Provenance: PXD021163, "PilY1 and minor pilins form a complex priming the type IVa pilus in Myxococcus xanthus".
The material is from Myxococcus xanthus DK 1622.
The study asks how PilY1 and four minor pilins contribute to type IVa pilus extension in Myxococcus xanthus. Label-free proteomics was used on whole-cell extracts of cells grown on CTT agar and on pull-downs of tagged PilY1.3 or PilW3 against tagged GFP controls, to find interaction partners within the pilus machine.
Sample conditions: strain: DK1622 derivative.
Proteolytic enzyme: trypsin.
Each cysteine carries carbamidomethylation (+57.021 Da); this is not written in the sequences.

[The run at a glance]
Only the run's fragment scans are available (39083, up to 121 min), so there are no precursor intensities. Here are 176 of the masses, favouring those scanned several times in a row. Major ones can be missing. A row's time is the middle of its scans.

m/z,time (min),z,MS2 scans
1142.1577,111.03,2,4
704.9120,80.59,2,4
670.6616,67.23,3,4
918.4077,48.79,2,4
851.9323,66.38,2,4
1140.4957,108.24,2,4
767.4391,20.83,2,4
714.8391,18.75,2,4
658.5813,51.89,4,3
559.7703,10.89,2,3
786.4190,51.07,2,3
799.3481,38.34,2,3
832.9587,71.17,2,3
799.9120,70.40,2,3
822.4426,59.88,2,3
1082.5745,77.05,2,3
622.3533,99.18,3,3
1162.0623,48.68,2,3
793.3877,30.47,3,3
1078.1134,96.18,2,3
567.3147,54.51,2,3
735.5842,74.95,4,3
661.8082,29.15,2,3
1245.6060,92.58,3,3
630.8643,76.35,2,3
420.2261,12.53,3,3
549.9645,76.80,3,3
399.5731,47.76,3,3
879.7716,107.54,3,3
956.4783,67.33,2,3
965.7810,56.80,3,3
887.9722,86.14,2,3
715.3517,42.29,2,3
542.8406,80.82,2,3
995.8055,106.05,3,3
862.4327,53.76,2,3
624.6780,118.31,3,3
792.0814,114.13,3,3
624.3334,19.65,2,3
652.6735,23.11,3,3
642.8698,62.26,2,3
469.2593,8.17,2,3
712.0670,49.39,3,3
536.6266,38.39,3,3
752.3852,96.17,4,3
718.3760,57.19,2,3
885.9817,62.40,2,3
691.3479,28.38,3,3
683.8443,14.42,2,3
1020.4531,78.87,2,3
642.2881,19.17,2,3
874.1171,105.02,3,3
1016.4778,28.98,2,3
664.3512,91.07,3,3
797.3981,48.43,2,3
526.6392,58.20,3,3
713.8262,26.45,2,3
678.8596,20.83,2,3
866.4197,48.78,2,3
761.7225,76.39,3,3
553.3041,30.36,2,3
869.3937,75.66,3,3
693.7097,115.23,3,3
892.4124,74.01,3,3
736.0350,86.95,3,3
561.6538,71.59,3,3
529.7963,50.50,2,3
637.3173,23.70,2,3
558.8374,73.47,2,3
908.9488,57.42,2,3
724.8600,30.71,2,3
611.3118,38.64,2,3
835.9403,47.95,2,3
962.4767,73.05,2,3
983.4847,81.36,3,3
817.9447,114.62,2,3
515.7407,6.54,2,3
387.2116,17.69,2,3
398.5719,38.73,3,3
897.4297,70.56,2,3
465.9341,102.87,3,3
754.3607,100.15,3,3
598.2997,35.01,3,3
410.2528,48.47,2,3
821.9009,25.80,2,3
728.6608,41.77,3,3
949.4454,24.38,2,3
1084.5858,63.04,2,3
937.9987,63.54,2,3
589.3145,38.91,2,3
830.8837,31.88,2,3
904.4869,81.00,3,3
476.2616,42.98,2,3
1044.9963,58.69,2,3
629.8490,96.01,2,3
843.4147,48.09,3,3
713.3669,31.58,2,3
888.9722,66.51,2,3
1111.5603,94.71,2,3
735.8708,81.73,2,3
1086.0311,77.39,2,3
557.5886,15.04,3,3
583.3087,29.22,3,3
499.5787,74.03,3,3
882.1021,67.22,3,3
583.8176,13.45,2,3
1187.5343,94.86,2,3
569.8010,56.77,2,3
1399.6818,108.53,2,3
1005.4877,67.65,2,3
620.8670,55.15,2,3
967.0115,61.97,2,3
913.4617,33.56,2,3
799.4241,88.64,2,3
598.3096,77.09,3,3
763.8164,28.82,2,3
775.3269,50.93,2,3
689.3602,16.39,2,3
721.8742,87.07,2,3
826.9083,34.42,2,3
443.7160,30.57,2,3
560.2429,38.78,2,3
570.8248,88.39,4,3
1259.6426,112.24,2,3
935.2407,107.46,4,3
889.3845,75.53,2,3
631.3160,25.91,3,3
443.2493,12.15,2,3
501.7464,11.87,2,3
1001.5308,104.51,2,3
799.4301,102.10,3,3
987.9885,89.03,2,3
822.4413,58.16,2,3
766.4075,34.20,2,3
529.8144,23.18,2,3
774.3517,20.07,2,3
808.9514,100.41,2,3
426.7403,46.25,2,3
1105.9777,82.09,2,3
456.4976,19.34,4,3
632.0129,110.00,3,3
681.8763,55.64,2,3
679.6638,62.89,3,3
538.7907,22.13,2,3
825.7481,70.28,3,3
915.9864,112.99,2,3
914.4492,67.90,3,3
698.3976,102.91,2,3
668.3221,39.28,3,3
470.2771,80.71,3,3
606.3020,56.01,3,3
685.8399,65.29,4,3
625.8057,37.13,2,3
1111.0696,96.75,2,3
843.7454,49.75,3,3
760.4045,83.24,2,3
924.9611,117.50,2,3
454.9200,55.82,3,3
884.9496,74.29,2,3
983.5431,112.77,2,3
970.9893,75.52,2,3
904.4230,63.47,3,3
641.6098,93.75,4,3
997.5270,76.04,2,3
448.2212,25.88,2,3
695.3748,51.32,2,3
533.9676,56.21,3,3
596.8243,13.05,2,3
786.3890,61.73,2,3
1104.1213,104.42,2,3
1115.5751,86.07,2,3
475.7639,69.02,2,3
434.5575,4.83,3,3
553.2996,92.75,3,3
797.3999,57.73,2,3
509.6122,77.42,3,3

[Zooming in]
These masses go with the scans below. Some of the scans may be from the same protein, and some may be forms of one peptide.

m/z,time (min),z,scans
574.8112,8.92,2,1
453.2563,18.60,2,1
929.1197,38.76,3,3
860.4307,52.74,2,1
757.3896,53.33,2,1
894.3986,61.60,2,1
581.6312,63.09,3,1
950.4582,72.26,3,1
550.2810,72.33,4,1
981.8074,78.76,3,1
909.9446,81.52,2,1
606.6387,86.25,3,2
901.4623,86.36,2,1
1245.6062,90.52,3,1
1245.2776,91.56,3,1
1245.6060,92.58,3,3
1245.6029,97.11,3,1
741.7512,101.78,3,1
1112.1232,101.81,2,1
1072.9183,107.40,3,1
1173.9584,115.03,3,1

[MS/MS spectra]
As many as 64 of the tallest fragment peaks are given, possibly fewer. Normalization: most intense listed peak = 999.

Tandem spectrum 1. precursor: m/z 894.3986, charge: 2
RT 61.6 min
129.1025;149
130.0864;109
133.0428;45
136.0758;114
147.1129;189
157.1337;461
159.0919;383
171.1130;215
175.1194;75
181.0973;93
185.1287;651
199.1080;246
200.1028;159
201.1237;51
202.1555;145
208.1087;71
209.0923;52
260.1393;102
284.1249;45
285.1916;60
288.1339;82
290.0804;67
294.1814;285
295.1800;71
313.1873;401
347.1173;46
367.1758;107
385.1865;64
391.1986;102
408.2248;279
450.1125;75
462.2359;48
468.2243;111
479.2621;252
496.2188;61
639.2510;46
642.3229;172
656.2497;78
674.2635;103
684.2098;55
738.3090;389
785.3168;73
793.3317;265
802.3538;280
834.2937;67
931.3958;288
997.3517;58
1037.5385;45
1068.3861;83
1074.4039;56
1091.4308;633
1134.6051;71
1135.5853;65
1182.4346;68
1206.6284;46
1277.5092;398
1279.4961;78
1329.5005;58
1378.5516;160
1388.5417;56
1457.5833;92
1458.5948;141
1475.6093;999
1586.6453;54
ID: LAQPTWCECYANFK
Reliability: very strong, 99%
Could also be: nothing close
Peaks accounted for:
129.1025	y1-H2O
130.0864	y1-NH3
133.0428	imm. C(cam)
136.0758	imm. Y
147.1129	y1
157.1337	a2
159.0919	imm. W
171.1130	int PT-CO
181.0973	int PT-H2O
185.1287	b2
199.1080	int PT
200.1028	int AQ
260.1393	int TW-CO
285.1916	a3
288.1339	int TW
290.0804	int CE
294.1814	y2
295.1800	b3-H2O
313.1873	b3
347.1173	int WC
367.1758	int PTW-H2O
385.1865	int PTW
391.1986	y3-NH3
408.2248	y3
450.1125	int CEC
462.2359	y4-NH3
479.2621	y4
496.2188	int YANF
642.3229	y5
674.2635	int PTWCE
738.3090	y11++
793.3317	y12-H2O++
802.3538	y6
834.2937	int PTWCEC
931.3958	y7
1074.4039	y8-NH3
1091.4308	y8
1277.5092	y9
1378.5516	y10
1458.5948	y11-NH3
1475.6093	y11
1586.6453	y12-NH3

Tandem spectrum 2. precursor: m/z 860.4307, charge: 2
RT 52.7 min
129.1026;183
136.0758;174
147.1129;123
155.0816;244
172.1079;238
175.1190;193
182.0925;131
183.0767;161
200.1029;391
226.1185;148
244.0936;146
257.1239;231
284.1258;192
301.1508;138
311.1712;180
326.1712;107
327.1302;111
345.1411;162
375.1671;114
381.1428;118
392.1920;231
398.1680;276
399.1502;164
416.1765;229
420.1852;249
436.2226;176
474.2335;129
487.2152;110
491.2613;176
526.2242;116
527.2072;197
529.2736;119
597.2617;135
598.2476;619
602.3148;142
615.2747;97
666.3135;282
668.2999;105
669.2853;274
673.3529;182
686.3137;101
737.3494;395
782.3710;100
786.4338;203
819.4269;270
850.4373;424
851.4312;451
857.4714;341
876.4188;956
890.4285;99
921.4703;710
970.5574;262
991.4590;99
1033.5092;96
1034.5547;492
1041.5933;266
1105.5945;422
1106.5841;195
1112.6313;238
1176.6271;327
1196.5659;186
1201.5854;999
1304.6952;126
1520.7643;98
ID: QATDQAALALATEM[Oxidation]AAK
Reliability: very strong, 99%
Could also be: nothing close
Peaks accounted for:
129.1026	y1-H2O
147.1129	y1
172.1079	a2
182.0925	b2-H2O
183.0767	b2-NH3
200.1029	b2
244.0936	int DQ
284.1258	b3-NH3
301.1508	b3
327.1302	int TDQ-H2O
345.1411	int TDQ
398.1680	b4-H2O
399.1502	b4-NH3
416.1765	b4
436.2226	y4
526.2242	b5-H2O
527.2072	b5-NH3
597.2617	b6-H2O
598.2476	b6-NH3
602.3148	y6-CH4SO
615.2747	b6
666.3135	y6
668.2999	b7-H2O
669.2853	b7-NH3
673.3529	y7-CH4SO
686.3137	b7
737.3494	y7
782.3710	b8-NH3
786.4338	y8-CH4SO
850.4373	y8
851.4312	p-H2O++
857.4714	y9-CH4SO
921.4703	y9
970.5574	y10-CH4SO
1034.5547	y10
1041.5933	y11-CH4SO
1105.5945	y11
1112.6313	y12-CH4SO
1176.6271	y12
1304.6952	y13
1520.7643	y15
Probable second peptide in the scan: AGGAYVPLDPSYPQER [z=2] - y1 175.1190, b4 257.1239, b5 420.1852, y4 529.2736, y7 876.4188, y10 1201.5854

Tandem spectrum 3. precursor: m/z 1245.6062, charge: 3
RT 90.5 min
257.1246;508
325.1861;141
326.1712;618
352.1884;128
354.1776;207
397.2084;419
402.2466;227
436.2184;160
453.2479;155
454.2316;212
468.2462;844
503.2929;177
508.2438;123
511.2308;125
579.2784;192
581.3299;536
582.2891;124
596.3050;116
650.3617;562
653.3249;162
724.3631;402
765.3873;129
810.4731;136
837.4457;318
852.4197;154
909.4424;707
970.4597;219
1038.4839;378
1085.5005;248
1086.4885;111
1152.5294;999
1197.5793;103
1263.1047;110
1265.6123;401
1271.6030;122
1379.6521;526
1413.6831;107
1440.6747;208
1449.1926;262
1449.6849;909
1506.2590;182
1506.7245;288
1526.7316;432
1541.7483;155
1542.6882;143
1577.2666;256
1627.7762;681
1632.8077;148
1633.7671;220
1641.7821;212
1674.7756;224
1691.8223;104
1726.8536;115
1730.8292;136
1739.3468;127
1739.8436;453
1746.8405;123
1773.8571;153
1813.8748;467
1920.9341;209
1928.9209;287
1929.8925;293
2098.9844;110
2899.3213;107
ID: GAQPVEAAIPFEHTTSGLN[Deamidated]SVTFNINEGSDFTGAVR
Reliability: strong, 95%
Could also be: nothing close
Peaks accounted for:
257.1246	b3
325.1861	int QPV
326.1712	int PVE
354.1776	b4
397.2084	int PVEA
402.2466	y4
436.2184	b5-NH3
453.2479	b5
454.2316	int QPVE
468.2462	int PVEAA
503.2929	y5
511.2308	y10-NH3++
581.3299	int PVEAAI
582.2891	b6
650.3617	y6
653.3249	b7
724.3631	b8
765.3873	y7
837.4457	b9
852.4197	y8
909.4424	y9
1038.4839	y10
1152.5294	y11
1263.1047	y24++
1265.6123	y12
1379.6521	y13
1413.6831	b27++
1440.6747	y27-H2O++
1449.6849	y27++
1526.7316	y14
1541.7483	y29++
1577.2666	y30++
1627.7762	y15
1641.7821	y31++
1726.8536	y16
1730.8292	y33-H2O++
1739.8436	y33++
1813.8748	y17
1928.9209	y18
2098.9844	y20

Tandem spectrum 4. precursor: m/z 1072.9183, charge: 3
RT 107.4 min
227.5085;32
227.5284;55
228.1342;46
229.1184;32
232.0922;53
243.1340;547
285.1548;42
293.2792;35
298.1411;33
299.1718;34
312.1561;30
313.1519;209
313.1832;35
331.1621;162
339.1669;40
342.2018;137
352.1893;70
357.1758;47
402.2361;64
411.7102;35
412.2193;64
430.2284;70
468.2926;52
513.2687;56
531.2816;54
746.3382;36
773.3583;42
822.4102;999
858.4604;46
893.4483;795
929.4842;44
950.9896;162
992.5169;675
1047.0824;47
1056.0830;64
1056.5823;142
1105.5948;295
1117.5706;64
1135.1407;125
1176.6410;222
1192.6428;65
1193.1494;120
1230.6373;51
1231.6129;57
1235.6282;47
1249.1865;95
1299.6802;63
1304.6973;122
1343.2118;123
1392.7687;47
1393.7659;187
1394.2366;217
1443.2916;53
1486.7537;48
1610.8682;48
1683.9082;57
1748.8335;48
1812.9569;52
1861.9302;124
ID: no reliable match

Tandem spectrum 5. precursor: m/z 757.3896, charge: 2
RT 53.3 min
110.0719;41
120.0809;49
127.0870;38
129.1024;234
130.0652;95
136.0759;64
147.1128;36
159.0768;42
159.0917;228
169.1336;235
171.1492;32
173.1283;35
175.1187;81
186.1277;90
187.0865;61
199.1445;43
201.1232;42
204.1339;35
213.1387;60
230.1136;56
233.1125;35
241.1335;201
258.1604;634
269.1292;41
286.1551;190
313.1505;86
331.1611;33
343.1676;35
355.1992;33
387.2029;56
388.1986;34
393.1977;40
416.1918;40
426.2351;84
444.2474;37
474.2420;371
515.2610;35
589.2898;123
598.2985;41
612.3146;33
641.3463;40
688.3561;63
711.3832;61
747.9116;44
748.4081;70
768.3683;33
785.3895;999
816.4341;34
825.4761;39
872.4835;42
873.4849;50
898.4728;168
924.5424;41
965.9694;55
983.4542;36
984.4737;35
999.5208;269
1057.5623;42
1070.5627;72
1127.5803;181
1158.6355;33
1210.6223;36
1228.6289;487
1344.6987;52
ID: WVTGATLPVDGGQGR
Reliability: very strong, 99%
Could also be: nothing close
Peaks accounted for:
159.0768	int TG
159.0917	imm. W
173.1283	int VT-CO
175.1187	y1
201.1232	int VT
230.1136	int TGA
258.1604	a2
286.1551	b2
331.1611	int TGAT
387.2029	b3
393.1977	y8++
474.2420	y5
515.2610	b5
598.2985	b6-H2O
711.3832	b7-H2O
768.3683	y8-NH3
785.3895	y8
898.4728	y9
999.5208	y10
1070.5627	y11
1127.5803	y12
1210.6223	y13-H2O
1228.6289	y13

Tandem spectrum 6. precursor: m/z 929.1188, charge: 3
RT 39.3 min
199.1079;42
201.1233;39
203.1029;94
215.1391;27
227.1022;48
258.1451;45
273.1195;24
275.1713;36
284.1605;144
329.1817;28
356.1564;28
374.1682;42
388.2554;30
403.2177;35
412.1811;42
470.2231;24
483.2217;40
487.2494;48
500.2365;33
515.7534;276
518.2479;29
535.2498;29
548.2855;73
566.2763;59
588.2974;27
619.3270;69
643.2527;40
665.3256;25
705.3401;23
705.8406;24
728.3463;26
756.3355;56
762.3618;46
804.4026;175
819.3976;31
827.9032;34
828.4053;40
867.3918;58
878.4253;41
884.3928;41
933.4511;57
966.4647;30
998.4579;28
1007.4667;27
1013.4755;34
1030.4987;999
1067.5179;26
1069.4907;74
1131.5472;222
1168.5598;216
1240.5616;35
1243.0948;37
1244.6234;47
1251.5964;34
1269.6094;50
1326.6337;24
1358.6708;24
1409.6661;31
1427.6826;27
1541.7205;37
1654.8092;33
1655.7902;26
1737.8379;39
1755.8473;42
ID: TTVTDQGASHAVTGTNLTPEGQACIQK
Reliability: very strong, 98%
Could also be: nothing close
Peaks accounted for:
199.1079	int TP
201.1233	int TV
203.1029	b2
215.1391	int LT
227.1022	int PE
258.1451	y2-NH3
273.1195	int GTN
275.1713	y2
284.1605	b3-H2O
329.1817	int TNL
374.1682	int TGTN
388.2554	y3
403.2177	b4
412.1811	int PEGQ
483.2217	int PEGQA
500.2365	b5-H2O
515.7534	y9++
518.2479	b5
535.2498	b11++
548.2855	y4
566.2763	y10++
619.3270	y5
643.2527	int PEGQAC
705.3401	b15-H2O++
705.8406	b15-H2O++ M+1
762.3618	b16-H2O++
804.4026	y7
819.3976	b17-NH3++
827.9032	b17++
828.4053	b17++ M+1
878.4253	b18++
933.4511	y8
998.4579	b10
1013.4755	y9-NH3
1030.4987	y9
1069.4907	b11
1131.5472	y10
1168.5598	b12
1244.6234	y11
1251.5964	b13-H2O
1269.6094	b13
1326.6337	b14
1358.6708	y12
1409.6661	b15-H2O
1427.6826	b15
1541.7205	b16
1654.8092	b17
1737.8379	b18-H2O
1755.8473	b18

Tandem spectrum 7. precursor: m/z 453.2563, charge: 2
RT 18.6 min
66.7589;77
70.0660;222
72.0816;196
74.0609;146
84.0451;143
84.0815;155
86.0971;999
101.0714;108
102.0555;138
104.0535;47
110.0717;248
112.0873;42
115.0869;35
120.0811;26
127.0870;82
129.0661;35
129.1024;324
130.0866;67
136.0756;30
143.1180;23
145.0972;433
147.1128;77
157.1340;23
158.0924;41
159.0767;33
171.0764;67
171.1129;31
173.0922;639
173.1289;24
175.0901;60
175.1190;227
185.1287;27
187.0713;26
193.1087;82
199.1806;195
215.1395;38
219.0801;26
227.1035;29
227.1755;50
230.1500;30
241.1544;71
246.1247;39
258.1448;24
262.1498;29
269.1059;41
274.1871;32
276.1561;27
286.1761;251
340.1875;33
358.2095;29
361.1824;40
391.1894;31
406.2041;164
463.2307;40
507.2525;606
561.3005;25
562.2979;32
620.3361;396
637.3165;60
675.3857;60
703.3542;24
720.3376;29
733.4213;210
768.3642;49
ID: TALITGSSR
Reliability: very strong, 99%
Could also be: nothing close
Peaks accounted for:
74.0609	a1
86.0971	imm. L/I
112.0873	imm. R-NH3
145.0972	a2
157.1340	int AL-CO
158.0924	y1-NH3
159.0767	int TG
173.0922	b2
175.1190	y1
185.1287	int AL
199.1806	int LI-CO
215.1395	int IT
227.1755	int LI
262.1498	y2
286.1761	b3
358.2095	y7-H2O++
406.2041	y4
507.2525	y5
620.3361	y6
733.4213	y7

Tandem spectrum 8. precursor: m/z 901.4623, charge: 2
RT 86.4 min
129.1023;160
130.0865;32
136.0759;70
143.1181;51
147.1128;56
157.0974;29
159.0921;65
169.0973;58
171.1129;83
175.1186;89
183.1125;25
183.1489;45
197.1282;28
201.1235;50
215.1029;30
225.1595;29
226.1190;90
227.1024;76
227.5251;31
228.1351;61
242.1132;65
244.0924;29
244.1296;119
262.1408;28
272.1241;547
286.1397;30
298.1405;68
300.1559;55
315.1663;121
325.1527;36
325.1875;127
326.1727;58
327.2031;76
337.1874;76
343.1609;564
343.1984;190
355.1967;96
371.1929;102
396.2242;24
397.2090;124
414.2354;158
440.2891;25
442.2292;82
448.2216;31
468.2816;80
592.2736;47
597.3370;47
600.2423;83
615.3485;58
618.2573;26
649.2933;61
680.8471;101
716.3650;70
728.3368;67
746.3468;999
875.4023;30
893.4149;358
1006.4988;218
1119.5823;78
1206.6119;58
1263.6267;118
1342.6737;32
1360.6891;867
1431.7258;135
ID: VN[Deamidated]GVAPGSILFPGGSWDK
Reliability: very strong, 98%
Could also be: nothing close
Peaks accounted for:
129.1023	y1-H2O
130.0865	y1-NH3
143.1181	int VA-CO
147.1128	y1
157.0974	int GV
159.0921	imm. W
169.0973	int AP
171.1129	int VA
183.1125	int SI-H2O
201.1235	int SI
215.1029	b2
226.1190	int APG
228.1351	int GVA
242.1132	int PGS
244.1296	a3
262.1408	y2
272.1241	b3
325.1875	int GVAP
343.1609	int N[Deamidated]GVA
343.1984	a4
355.1967	int PGSI
371.1929	b4
414.2354	a5
442.2292	b5
448.2216	y3
468.2816	int PGSIL
592.2736	y5
600.2423	int PGGSWD
615.3485	int PGSILF
649.2933	y6
680.8471	y13++
716.3650	y14++
728.3368	y7-H2O
746.3468	y7
875.4023	y8-H2O
893.4149	y8
1006.4988	y9
1119.5823	y10
1206.6119	y11
1263.6267	y12
1342.6737	y13-H2O
1360.6891	y13
1431.7258	y14

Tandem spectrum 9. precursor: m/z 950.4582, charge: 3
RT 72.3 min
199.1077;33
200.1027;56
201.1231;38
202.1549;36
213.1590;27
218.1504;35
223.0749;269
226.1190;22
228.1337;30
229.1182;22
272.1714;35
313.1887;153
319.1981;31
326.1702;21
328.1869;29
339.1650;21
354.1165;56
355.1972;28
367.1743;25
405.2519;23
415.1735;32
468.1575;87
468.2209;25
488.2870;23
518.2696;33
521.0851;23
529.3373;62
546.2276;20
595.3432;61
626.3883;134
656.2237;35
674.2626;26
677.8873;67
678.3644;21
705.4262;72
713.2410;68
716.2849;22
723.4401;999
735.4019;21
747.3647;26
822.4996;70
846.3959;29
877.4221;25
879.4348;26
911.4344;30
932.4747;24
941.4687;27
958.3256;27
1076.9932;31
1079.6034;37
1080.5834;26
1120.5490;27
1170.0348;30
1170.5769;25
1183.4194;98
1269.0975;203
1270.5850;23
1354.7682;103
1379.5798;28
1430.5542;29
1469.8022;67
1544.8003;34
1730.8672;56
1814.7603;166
Relative to scan 1, the neutral mass is about 1061.57 Da heavier. Recurring here: scan 1's b3. Moved by the same mass, divided by the ion's charge: scan 1's y3 to 1469.8022 (y13 here), y11++ to 1269.0975 (y21++ here).
ID: LAQPTWCECYAN[Deamidated]FKEQVPPPLTAK
Reliability: very strong, 99%
Could also be: nothing close
Peaks accounted for:
199.1077	int PT
200.1027	int AQ
201.1231	y2-NH3
218.1504	y2
226.1190	int QP
228.1337	int QV
313.1887	b3
319.1981	y3
405.2519	int PPPL
529.3373	y5
595.3432	y11-H2O++
626.3883	y6
674.2626	int PTWCE
677.8873	y12++
705.4262	y7-H2O
723.4401	y7
735.4019	y13++
822.4996	y8
846.3959	y21+++
932.4747	y16++
1076.9932	y18++
1079.6034	y10
1170.0348	y19++
1269.0975	y21++
1354.7682	y12
1469.8022	y13

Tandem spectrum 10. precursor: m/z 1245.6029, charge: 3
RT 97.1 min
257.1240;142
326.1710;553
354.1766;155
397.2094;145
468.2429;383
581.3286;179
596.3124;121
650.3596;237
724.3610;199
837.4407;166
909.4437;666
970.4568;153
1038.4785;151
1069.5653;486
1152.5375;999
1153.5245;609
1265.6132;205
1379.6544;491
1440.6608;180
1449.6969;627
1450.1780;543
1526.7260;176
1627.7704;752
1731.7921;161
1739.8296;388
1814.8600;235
ID: GAQPVEAAIPFEHTTSGLN[Deamidated]SVTFNINEGSDFTGAVR
Reliability: weak, 40%
Could also be: nothing close
Peaks accounted for:
257.1240	b3
326.1710	int PVE
354.1766	b4
397.2094	int PVEA
468.2429	int PVEAA
581.3286	int PVEAAI
650.3596	y6
724.3610	b8
837.4407	b9
909.4437	y9
1038.4785	y10
1152.5375	y11
1265.6132	y12
1379.6544	y13
1440.6608	y27-H2O++
1449.6969	y27++
1526.7260	y14
1627.7704	y15
1739.8296	y33++

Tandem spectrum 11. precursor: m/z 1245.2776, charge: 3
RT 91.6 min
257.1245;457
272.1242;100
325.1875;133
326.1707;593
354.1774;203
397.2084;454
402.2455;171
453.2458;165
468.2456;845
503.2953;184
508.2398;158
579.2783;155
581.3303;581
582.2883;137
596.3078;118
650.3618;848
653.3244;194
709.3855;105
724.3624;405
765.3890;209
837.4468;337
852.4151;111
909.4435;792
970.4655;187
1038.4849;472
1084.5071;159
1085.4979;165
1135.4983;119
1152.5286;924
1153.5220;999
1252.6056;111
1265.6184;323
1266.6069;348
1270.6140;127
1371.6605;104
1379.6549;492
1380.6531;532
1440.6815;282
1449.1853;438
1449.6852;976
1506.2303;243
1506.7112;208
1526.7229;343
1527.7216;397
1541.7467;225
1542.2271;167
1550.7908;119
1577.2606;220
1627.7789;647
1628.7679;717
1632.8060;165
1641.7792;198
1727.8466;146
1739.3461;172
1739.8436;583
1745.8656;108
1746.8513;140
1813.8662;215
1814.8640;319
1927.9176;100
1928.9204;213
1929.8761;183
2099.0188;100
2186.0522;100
Compared with scan 3, this peptide measures about 0.99 Da lighter. Shared peaks include scan 3's y9, y10, y11, y12, y13, y14, y15 and y17. Shifted by that mass, divided by the ion's charge: scan 3's y18 to 1927.9176, y27++ to 1449.1853, y33++ to 1739.3461.
ID: GAQPVEAAIPFEHTTSGLNSVTFNINEGSDFTGAVR
Reliability: very strong, 99%
Could also be: nothing close
Peaks accounted for:
257.1245	b3
272.1242	int EAA
325.1875	int QPV
326.1707	int PVE
354.1774	b4
397.2084	int PVEA
402.2455	y4
453.2458	b5
468.2456	int PVEAA
503.2953	y5
581.3303	int PVEAAI
582.2883	b6
650.3618	y6
653.3244	b7
724.3624	b8
765.3890	y7
837.4468	b9
852.4151	y8
909.4435	y9
1038.4849	y10
1084.5071	y21-NH3++
1135.4983	y11-NH3
1152.5286	y11
1153.5220	y11 M+1
1265.6184	y12
1379.6549	y13
1380.6531	y13 M+1
1440.6815	y27-NH3++
1449.1853	y27++
1449.6852	y27++ M+1
1526.7229	y14
1527.7216	y14 M+1
1627.7789	y15
1739.3461	y33++
1739.8436	y33++ M+1
1813.8662	y17
1814.8640	y17 M+1
1927.9176	y18
1928.9204	y18 M+1

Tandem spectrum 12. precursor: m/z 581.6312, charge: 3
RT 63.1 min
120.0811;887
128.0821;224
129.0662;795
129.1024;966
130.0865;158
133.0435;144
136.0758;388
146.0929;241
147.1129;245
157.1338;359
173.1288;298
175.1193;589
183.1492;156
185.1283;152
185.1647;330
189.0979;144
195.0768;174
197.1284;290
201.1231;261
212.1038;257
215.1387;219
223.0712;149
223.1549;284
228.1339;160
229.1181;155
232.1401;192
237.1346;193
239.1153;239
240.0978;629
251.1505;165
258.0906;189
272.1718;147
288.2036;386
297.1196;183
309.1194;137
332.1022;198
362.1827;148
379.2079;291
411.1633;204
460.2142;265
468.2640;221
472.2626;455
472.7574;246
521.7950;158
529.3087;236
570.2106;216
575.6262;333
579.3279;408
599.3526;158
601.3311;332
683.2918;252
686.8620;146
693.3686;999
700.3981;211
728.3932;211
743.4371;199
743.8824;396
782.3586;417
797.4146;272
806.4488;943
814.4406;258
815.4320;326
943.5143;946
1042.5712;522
ID: QQGGGCIVHINSIFGR
Reliability: very strong, 99%
Could also be: nothing close
Peaks accounted for:
120.0811	imm. F
133.0435	imm. C(cam)
173.1288	int SI-CO
175.1193	y1
201.1231	int SI
223.1549	int HI-CO
228.1339	int IN
232.1401	y2
237.1346	int VH
239.1153	b2-H2O
240.0978	b2-NH3
251.1505	int HI
297.1196	b3-NH3
332.1022	int GGGC
362.1827	y3-NH3
379.2079	y3
411.1633	b5-NH3
460.2142	b9-H2O++
472.2626	y8++
521.7950	y9++
570.2106	b6-H2O
575.6262	p-H2O+++
579.3279	y5
683.2918	b7-H2O
686.8620	y12++
693.3686	y6
743.8824	y14++
782.3586	b8-H2O
806.4488	y7
943.5143	y8
1042.5712	y9

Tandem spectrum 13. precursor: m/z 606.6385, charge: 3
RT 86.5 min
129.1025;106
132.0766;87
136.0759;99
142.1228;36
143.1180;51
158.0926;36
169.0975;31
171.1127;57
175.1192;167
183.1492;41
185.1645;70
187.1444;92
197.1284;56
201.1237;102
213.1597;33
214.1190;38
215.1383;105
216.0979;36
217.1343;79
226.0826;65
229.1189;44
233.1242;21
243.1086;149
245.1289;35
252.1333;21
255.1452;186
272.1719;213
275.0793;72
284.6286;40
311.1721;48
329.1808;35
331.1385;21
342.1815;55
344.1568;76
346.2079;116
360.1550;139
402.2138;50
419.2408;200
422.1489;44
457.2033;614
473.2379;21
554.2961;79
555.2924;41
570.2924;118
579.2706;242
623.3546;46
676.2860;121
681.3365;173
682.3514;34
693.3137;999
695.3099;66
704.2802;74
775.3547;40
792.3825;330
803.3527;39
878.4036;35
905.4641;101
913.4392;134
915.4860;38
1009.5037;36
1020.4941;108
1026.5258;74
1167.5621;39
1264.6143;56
ID: ITNQPPFDLVNCFPR
Reliability: very strong, 99%
Could also be: nothing close
Peaks accounted for:
158.0926	y1-NH3
175.1192	y1
185.1645	int LV-CO
187.1444	a2
197.1284	b2-H2O
201.1237	int DL-CO
213.1597	int LV
214.1190	int VN
215.1383	b2
216.0979	int TN
217.1343	int PF-CO
229.1189	int DL
243.1086	int NQ
245.1289	int PF
255.1452	y2-NH3
272.1719	y2
275.0793	int NC
311.1721	b3-H2O
329.1808	b3
342.1815	int PPF
344.1568	int TNQ
360.1550	int PFD
402.2138	y3-NH3
419.2408	y3
422.1489	int NCF
473.2379	int PFDL
554.2961	b5
570.2924	int PPFDL
579.2706	y4
676.2860	y5-NH3
681.3365	y11++
693.3137	y5
775.3547	y6-NH3
792.3825	y6
905.4641	y7
913.4392	b8
1009.5037	b9-NH3
1020.4941	y8
1026.5258	b9
1167.5621	y9
1264.6143	y10

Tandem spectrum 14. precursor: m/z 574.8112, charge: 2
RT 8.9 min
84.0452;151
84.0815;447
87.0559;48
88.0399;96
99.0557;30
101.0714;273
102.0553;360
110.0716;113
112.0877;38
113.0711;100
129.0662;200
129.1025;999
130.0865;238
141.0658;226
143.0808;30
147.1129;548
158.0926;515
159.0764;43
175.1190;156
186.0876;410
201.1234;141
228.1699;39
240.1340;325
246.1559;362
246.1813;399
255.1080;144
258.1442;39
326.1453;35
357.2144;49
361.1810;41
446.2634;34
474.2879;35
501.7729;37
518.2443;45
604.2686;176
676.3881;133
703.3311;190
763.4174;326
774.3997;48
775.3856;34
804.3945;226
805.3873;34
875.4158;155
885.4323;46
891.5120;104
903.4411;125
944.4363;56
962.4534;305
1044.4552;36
ID: GAEKSTTVEVK
Reliability: very strong, 99%
Could also be: nothing close
Peaks accounted for:
84.0452	imm. E-H2O
84.0815	imm. K-NH3
101.0714	a2
102.0553	imm. E
129.0662	b2
129.1025	y1-H2O
130.0865	y1-NH3
147.1129	y1
228.1699	y2-H2O
246.1813	y2
357.2144	y3-H2O
446.2634	y8++
474.2879	y4
501.7729	y9-H2O++
676.3881	y6
763.4174	y7
774.3997	b8
885.4323	b9-H2O
891.5120	y8
903.4411	b9

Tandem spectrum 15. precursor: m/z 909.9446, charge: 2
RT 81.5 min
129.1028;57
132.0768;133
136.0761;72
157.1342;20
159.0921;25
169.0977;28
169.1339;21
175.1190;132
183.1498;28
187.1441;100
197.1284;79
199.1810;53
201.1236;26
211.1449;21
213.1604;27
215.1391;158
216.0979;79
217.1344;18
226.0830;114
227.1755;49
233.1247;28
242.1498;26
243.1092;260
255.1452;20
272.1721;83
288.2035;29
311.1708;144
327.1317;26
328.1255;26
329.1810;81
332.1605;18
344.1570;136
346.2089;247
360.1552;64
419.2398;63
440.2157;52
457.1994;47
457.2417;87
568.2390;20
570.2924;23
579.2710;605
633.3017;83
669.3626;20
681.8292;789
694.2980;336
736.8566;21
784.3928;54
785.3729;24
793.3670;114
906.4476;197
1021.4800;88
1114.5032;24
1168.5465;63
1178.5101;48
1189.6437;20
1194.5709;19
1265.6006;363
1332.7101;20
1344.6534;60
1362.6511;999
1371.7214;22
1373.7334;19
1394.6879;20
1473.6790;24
Relative to scan 13, this peptide measures about 0.98 Da heavier. The peaks in common include that scan's b2, b3, y1, y2, y3 and y4. Moved by the same mass: scan 13's y5 to 694.2980, y6 to 793.3670, y7 to 906.4476, y8 to 1021.4800, y9 to 1168.5465.
ID: ITNQPPFDLVN[Deamidated]CFPR
Reliability: very strong, 99%
Could also be: nothing close
Peaks accounted for:
175.1190	y1
187.1441	a2
197.1284	b2-H2O
213.1604	int LV
215.1391	b2
216.0979	int TN
243.1092	int NQ
255.1452	y2-NH3
272.1721	y2
311.1708	b3-H2O
329.1810	b3
344.1570	int TNQ
360.1552	int PFD
419.2398	y3
440.2157	b4-NH3
457.2417	b4
570.2924	int PPFDL
579.2710	y4
633.3017	y10++
669.3626	int PPFDLV
681.8292	y11++
694.2980	y5
736.8566	y12-H2O++
793.3670	y6
906.4476	y7
1021.4800	y8
1168.5465	y9
1265.6006	y10
1362.6511	y11
1473.6790	y12-NH3

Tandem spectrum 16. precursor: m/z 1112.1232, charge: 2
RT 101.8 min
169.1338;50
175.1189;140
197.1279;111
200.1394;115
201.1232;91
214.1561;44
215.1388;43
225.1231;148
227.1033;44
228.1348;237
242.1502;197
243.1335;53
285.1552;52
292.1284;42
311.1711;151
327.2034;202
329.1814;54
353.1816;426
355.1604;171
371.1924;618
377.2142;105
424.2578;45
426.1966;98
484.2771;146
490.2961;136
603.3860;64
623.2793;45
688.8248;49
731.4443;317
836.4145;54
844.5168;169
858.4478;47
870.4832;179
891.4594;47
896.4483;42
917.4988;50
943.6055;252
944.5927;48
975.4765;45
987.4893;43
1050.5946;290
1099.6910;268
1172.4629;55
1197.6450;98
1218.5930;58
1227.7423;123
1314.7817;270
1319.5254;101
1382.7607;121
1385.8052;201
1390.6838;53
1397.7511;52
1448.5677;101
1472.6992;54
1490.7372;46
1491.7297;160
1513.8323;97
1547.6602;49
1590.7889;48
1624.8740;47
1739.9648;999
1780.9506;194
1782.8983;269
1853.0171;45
ID: ELQLPEQASQGVVLGALLTTR
Reliability: very strong, 99%
Could also be: nothing close
Peaks accounted for:
175.1189	y1
214.1561	int LQ-CO
215.1388	a2
225.1231	b2-H2O
227.1033	int PE
242.1502	int LQ
243.1335	b2
285.1552	int QGV
353.1816	b3-H2O
355.1604	int PEQ
371.1924	b3
377.2142	y3
426.1966	int PEQA
484.2771	b4
490.2961	y4
603.3860	y5
731.4443	y7
844.5168	y8
870.4832	y17++
891.4594	b8-H2O
943.6055	y9
1099.6910	y11
1227.7423	y12
1314.7817	y13
1385.8052	y14
1624.8740	y16-H2O
1739.9648	y17
1853.0171	y18

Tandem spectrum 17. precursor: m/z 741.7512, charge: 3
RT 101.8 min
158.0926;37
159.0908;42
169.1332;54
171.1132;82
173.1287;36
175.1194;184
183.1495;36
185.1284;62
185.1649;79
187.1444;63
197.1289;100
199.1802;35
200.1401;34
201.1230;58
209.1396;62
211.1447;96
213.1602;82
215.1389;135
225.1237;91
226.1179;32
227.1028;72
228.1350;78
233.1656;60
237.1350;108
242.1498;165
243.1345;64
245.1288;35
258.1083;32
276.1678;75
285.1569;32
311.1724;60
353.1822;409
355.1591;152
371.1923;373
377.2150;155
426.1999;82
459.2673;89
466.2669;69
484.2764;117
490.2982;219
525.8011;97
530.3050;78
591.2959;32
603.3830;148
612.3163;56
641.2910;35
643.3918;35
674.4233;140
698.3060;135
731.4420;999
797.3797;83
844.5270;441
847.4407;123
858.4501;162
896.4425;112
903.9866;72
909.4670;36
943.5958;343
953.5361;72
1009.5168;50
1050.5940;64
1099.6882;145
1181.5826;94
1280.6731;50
Same neutral mass as scan 16, in a different charge state and at about the same time. Recurring here: scan 16's y1, y3, y4, y5, y7, y8, y9 and y11.
ID: ELQLPEQASQGVVLGALLTTR
Reliability: very strong, 99%
Could also be: nothing close
Peaks accounted for:
158.0926	y1-NH3
171.1132	int LG
175.1194	y1
183.1495	int LP-CO
185.1284	int AL
185.1649	int VL-CO
211.1447	int LP
213.1602	int VL
215.1389	a2
225.1237	b2-H2O
227.1028	int PE
242.1498	int LQ
243.1345	b2
258.1083	int EQ
276.1678	y2
285.1569	int QGV
353.1822	b3-H2O
355.1591	int PEQ
371.1923	b3
377.2150	y3
426.1999	int PEQA
466.2669	b4-H2O
484.2764	b4
490.2982	y4
603.3830	y5
641.2910	int PEQASQ
674.4233	y6
731.4420	y7
844.5270	y8
909.4670	b8
943.5958	y9
1099.6882	y11
1181.5826	b11

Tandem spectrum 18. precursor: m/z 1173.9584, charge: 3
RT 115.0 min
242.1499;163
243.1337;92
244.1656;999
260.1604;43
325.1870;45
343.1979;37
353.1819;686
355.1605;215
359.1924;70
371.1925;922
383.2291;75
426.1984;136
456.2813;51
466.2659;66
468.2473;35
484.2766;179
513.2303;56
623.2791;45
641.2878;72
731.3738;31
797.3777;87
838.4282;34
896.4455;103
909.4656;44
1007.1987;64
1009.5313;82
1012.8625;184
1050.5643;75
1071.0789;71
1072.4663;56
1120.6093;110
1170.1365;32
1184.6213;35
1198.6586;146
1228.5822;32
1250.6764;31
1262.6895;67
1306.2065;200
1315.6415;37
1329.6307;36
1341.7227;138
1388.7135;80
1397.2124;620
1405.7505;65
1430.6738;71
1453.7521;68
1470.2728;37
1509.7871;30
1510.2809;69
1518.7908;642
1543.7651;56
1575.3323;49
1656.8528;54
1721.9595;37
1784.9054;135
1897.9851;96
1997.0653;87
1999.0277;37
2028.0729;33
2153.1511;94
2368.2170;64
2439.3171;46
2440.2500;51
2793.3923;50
Relative to scan 16, the neutral mass is about 1296.62 Da heavier. Shared peaks include that scan's b2, b3 and b4. Shifted by that mass, divided by the ion's charge: scan 16's y7 to 2028.0729 (y18 here), y17++ to 1518.7908 (y28++ here).
ID: ELQLPEQASQGVVLGALLTTRPQVMECLVDPK
Reliability: very strong, 99%
Could also be: nothing close
Peaks accounted for:
242.1499	int LQ
243.1337	b2
244.1656	y2
325.1870	int PQV
343.1979	a3
353.1819	b3-H2O
355.1605	int PEQ
359.1924	y3
371.1925	b3
426.1984	int PEQA
456.2813	a4
466.2659	b4-H2O
468.2473	int QLPE
484.2766	b4
513.2303	int PEQAS
641.2878	int PEQASQ
731.3738	y6
838.4282	b7
909.4656	b8
1050.5643	y29+++
1071.0789	y19++
1120.6093	y20++
1170.1365	y21++
1198.6586	y22++
1262.6895	y23++
1306.2065	y24++
1315.6415	y11
1341.7227	y25++
1405.7505	y26++
1470.2728	y27++
1509.7871	y28-H2O++
1510.2809	y28-NH3++
1518.7908	y28++
1575.3323	y29++
2028.0729	y18

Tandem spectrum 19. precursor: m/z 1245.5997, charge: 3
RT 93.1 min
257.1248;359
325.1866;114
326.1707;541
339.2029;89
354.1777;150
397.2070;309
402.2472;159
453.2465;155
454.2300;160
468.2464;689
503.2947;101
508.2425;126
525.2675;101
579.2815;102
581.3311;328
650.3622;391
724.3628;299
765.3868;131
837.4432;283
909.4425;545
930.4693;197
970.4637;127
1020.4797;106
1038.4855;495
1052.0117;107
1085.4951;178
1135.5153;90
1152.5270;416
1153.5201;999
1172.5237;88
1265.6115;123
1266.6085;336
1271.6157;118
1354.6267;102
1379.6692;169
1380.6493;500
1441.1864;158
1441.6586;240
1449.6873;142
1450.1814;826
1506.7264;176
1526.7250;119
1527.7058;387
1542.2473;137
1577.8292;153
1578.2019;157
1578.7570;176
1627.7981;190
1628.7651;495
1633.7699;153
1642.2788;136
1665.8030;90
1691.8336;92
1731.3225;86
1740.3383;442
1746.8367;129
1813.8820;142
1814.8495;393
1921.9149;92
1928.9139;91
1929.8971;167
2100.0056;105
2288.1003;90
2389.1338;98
The same precursor as scan 3, but 3 min later. A modification may sit on another residue here, which would move the fragments between the two sites. The peaks in common include that scan's y6, y7, y9, y10, y11, y12, y18 and y27++.
ID: GAQPVEAAIPFEHTTSGLNSVTFN[Deamidated]INEGSDFTGAVR
Reliability: weak, 60%
Could also be: GAQPVEAAIPFEHTTSGLNSVTFNIN[Deamidated]EGSDFTGAVR, very weak, 25%; GAQPVEAAIPFEHTTSGLN[Deamidated]SVTFNINEGSDFTGAVR, very weak, 10%
The doubt is over which residue is modified.
Peaks accounted for, taking the likeliest candidate:
257.1248	b3
325.1866	int QPV
326.1707	int PVE
354.1777	b4
397.2070	int PVEA
402.2472	y4
453.2465	b5
454.2300	int QPVE
468.2464	int PVEAA
503.2947	y5
581.3311	int PVEAAI
650.3622	y6
724.3628	b8
765.3868	y7
837.4432	b9
909.4425	y9
1020.4797	y10-H2O
1038.4855	y10
1135.5153	y11-NH3
1152.5270	y11
1265.6115	y12
1380.6493	y13
1441.1864	y27-NH3++
1449.6873	y27++
1527.7058	y14
1628.7651	y15
1731.3225	b34++
1814.8495	y17
1928.9139	y18

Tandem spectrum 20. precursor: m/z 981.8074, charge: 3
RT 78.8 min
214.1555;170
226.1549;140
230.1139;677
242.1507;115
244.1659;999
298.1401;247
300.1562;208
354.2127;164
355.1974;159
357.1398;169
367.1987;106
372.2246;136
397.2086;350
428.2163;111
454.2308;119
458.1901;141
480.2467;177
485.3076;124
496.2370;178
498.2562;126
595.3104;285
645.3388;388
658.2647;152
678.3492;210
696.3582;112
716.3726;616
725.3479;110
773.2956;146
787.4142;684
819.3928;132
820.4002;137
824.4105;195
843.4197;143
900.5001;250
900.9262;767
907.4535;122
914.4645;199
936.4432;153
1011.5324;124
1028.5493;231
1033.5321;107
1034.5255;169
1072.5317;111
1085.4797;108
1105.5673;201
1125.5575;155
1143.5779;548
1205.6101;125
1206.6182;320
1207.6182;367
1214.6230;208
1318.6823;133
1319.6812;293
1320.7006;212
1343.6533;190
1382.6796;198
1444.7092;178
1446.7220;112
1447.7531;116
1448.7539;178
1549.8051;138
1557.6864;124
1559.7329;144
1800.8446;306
ID: TQPTPAEVTFAPSGN[Deamidated]TEADQLAACLQPK
Reliability: strong, 95%
Could also be: nothing close
Peaks accounted for:
214.1555	int QL-CO
226.1549	y2-H2O
230.1139	b2
242.1507	int QL
244.1659	y2
298.1401	int PAE
300.1562	int AEV
354.2127	y3-H2O
355.1974	y3-NH3
357.1398	int PSGN[Deamidated]
367.1987	int PTPA
372.2246	y3
397.2086	int PAEV
428.2163	b4
458.1901	int PSGN[Deamidated]T
485.3076	y4
496.2370	int PTPAE
498.2562	int PAEVT
595.3104	int PTPAEV
645.3388	y5
716.3726	y6
725.3479	b7
787.4142	y7
824.4105	b8
900.5001	y8
900.9262	y17++
907.4535	b9-H2O
936.4432	y18++
1011.5324	y9-NH3
1028.5493	y9
1072.5317	b10
1125.5575	b11-H2O
1143.5779	b11
1214.6230	y11
1343.6533	y12
1444.7092	y13
1559.7329	y14
1800.8446	b18

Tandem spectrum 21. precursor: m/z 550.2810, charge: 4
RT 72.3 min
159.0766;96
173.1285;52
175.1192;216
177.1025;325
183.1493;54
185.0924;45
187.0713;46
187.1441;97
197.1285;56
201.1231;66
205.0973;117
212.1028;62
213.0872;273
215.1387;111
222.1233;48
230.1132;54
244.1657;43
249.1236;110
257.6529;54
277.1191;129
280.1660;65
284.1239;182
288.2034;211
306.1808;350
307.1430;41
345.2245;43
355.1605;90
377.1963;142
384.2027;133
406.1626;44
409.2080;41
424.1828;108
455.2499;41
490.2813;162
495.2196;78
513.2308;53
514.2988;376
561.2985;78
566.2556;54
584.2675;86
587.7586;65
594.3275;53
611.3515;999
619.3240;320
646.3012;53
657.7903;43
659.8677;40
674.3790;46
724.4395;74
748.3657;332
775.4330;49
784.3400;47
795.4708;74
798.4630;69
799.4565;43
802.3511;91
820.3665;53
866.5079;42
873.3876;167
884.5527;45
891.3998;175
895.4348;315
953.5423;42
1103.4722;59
ID: FVHFDSSAPDAASAALPPELR
Reliability: strong, 90%
Could also be: nothing close
Peaks accounted for:
159.0766	int SA
175.1192	y1
185.0924	int PD-CO
187.0713	int DA
212.1028	int AAS-H2O
213.0872	int PD
230.1132	int AAS
257.6529	y4++
284.1239	int APD
288.2034	y2
306.1808	y5++
355.1605	int APDA
384.2027	b3
513.2308	int PDAASA
514.2988	y4
587.7586	b11++
594.3275	y5-NH3
611.3515	y5
646.3012	b5
657.7903	b13-H2O++
724.4395	y6
795.4708	y7
802.3511	b7-H2O
820.3665	b7
866.5079	y8
873.3876	b8-H2O
891.3998	b8
953.5423	y9
1103.4722	b10
Probable second peptide in the scan: GFFEEIAMR [z=2] - b2 205.0973, y3 377.1963, y4 490.2813, y5 619.3240, y6 748.3657, y7 895.4348

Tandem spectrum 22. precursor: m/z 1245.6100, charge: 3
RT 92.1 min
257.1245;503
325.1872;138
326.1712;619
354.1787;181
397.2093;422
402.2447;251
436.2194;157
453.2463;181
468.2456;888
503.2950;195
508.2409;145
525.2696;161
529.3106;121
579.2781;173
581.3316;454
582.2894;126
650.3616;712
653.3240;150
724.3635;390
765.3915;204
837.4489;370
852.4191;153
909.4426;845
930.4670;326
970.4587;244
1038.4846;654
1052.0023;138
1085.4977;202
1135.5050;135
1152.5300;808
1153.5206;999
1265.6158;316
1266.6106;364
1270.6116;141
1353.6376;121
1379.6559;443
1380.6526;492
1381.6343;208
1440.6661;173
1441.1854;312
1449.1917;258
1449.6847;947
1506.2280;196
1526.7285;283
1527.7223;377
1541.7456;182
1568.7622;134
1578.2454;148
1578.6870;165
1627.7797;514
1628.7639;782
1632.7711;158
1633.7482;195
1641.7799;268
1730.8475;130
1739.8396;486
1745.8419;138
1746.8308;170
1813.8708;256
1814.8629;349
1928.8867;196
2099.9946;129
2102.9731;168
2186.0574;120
Same precursor as scan 3, but 2 min later. Shared peaks include that scan's y14, y15, y17, y18, y27++, y29++, y31++ and y33++.
ID: GAQPVEAAIPFEHTTSGLN[Deamidated]SVTFNINEGSDFTGAVR
Reliability: moderate, 75%
Could also be: GAQPVEAAIPFEHTTSGLNSVTFN[Deamidated]INEGSDFTGAVR, very weak, 10%
The doubt is over which residue is modified.
Peaks accounted for, taking the likeliest candidate:
257.1245	b3
325.1872	int QPV
326.1712	int PVE
354.1787	b4
397.2093	int PVEA
402.2447	y4
436.2194	b5-NH3
453.2463	b5
468.2456	int PVEAA
503.2950	y5
581.3316	int PVEAAI
582.2894	b6
650.3616	y6
653.3240	b7
724.3635	b8
765.3915	y7
837.4489	b9
852.4191	y8
909.4426	y9
1038.4846	y10
1135.5050	y11-NH3
1152.5300	y11
1265.6158	y12
1266.6106	y12 M+1
1379.6559	y13
1380.6526	y13 M+1
1440.6661	y27-H2O++
1441.1854	y27-NH3++
1449.6847	y27++
1506.2280	y28++
1526.7285	y14
1527.7223	y14 M+1
1541.7456	y29++
1568.7622	y30-NH3++
1627.7797	y15
1632.7711	y31-H2O++
1641.7799	y31++
1730.8475	y33-H2O++
1739.8396	y33++
1813.8708	y17
1814.8629	y17 M+1
1928.8867	y18
2186.0574	y21

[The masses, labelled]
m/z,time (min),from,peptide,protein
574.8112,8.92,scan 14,GAEKSTTVEVK,Lipoprotein (Q1D2R6)
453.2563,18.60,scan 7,TALITGSSR,3-oxoacyl-(Acyl-carrier-protein) reductase (Q1CX50)
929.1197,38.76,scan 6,TTVTDQGASHAVTGTNLTPEGQACIQK,Lipoprotein (Q1D2R6)
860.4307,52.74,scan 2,QATDQAALALATEM[Oxidation]AAK,Lipoprotein (Q1D2R6)
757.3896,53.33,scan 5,WVTGATLPVDGGQGR,3-oxoacyl-(Acyl-carrier-protein) reductase (Q1CX50)
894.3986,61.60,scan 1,LAQPTWCECYANFK,Lipoprotein (Q1D2R6)
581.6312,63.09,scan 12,QQGGGCIVHINSIFGR,3-oxoacyl-(Acyl-carrier-protein) reductase (Q1CX50)
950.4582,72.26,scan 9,LAQPTWCECYAN[Deamidated]FKEQVPPPLTAK,Lipoprotein (Q1D2R6)
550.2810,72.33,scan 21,FVHFDSSAPDAASAALPPELR,Lipoprotein (Q1D2R6)
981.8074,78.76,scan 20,TQPTPAEVTFAPSGN[Deamidated]TEADQLAACLQPK,Lipoprotein (Q1D2R6)
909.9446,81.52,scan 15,ITNQPPFDLVN[Deamidated]CFPR,Lipoprotein (Q1D2R6)
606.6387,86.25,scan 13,ITNQPPFDLVNCFPR,Lipoprotein (Q1D2R6)
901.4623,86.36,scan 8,VN[Deamidated]GVAPGSILFPGGSWDK,3-oxoacyl-(Acyl-carrier-protein) reductase (Q1CX50)
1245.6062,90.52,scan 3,GAQPVEAAIPFEHTTSGLN[Deamidated]SVTFNINEGSDFTGAVR,Lipoprotein (Q1D2R6)
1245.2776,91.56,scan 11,GAQPVEAAIPFEHTTSGLNSVTFNINEGSDFTGAVR,Lipoprotein (Q1D2R6)
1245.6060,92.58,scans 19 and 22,GAQPVEAAIPFEHTTSGLN[Deamidated]SVTFNINEGSDFTGAVR (site uncertain),Lipoprotein (Q1D2R6)
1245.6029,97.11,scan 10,GAQPVEAAIPFEHTTSGLN[Deamidated]SVTFNINEGSDFTGAVR (only a guess),"Lipoprotein (Q1D2R6), if the peptide is right"
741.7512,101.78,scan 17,ELQLPEQASQGVVLGALLTTR,Lipoprotein (Q1D2R6)
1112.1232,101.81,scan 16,ELQLPEQASQGVVLGALLTTR,Lipoprotein (Q1D2R6)
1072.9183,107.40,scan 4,not assigned,-
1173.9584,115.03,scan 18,ELQLPEQASQGVVLGALLTTRPQVMECLVDPK,Lipoprotein (Q1D2R6)

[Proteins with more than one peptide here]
- Scans 1, 2, 3, 6, 9, 11, 13, 14, 15, 16, 17, 18, 19, 20, 21 and 22: 11 peptides of Lipoprotein (MXAN_4900, Q1D2R6). These scans cover residues 38-84, 87-124, 138-197, 203-230, 249-269 and 339-355 of its 397 residues. Scan 10 may belong here too.
- Scans 5, 7, 8 and 12: 4 peptides of 3-oxoacyl-(Acyl-carrier-protein) reductase (MXAN_6909, Q1CX50). These scans cover residues 9-17, 133-148, 181-198 and 240-254 of its 256 residues.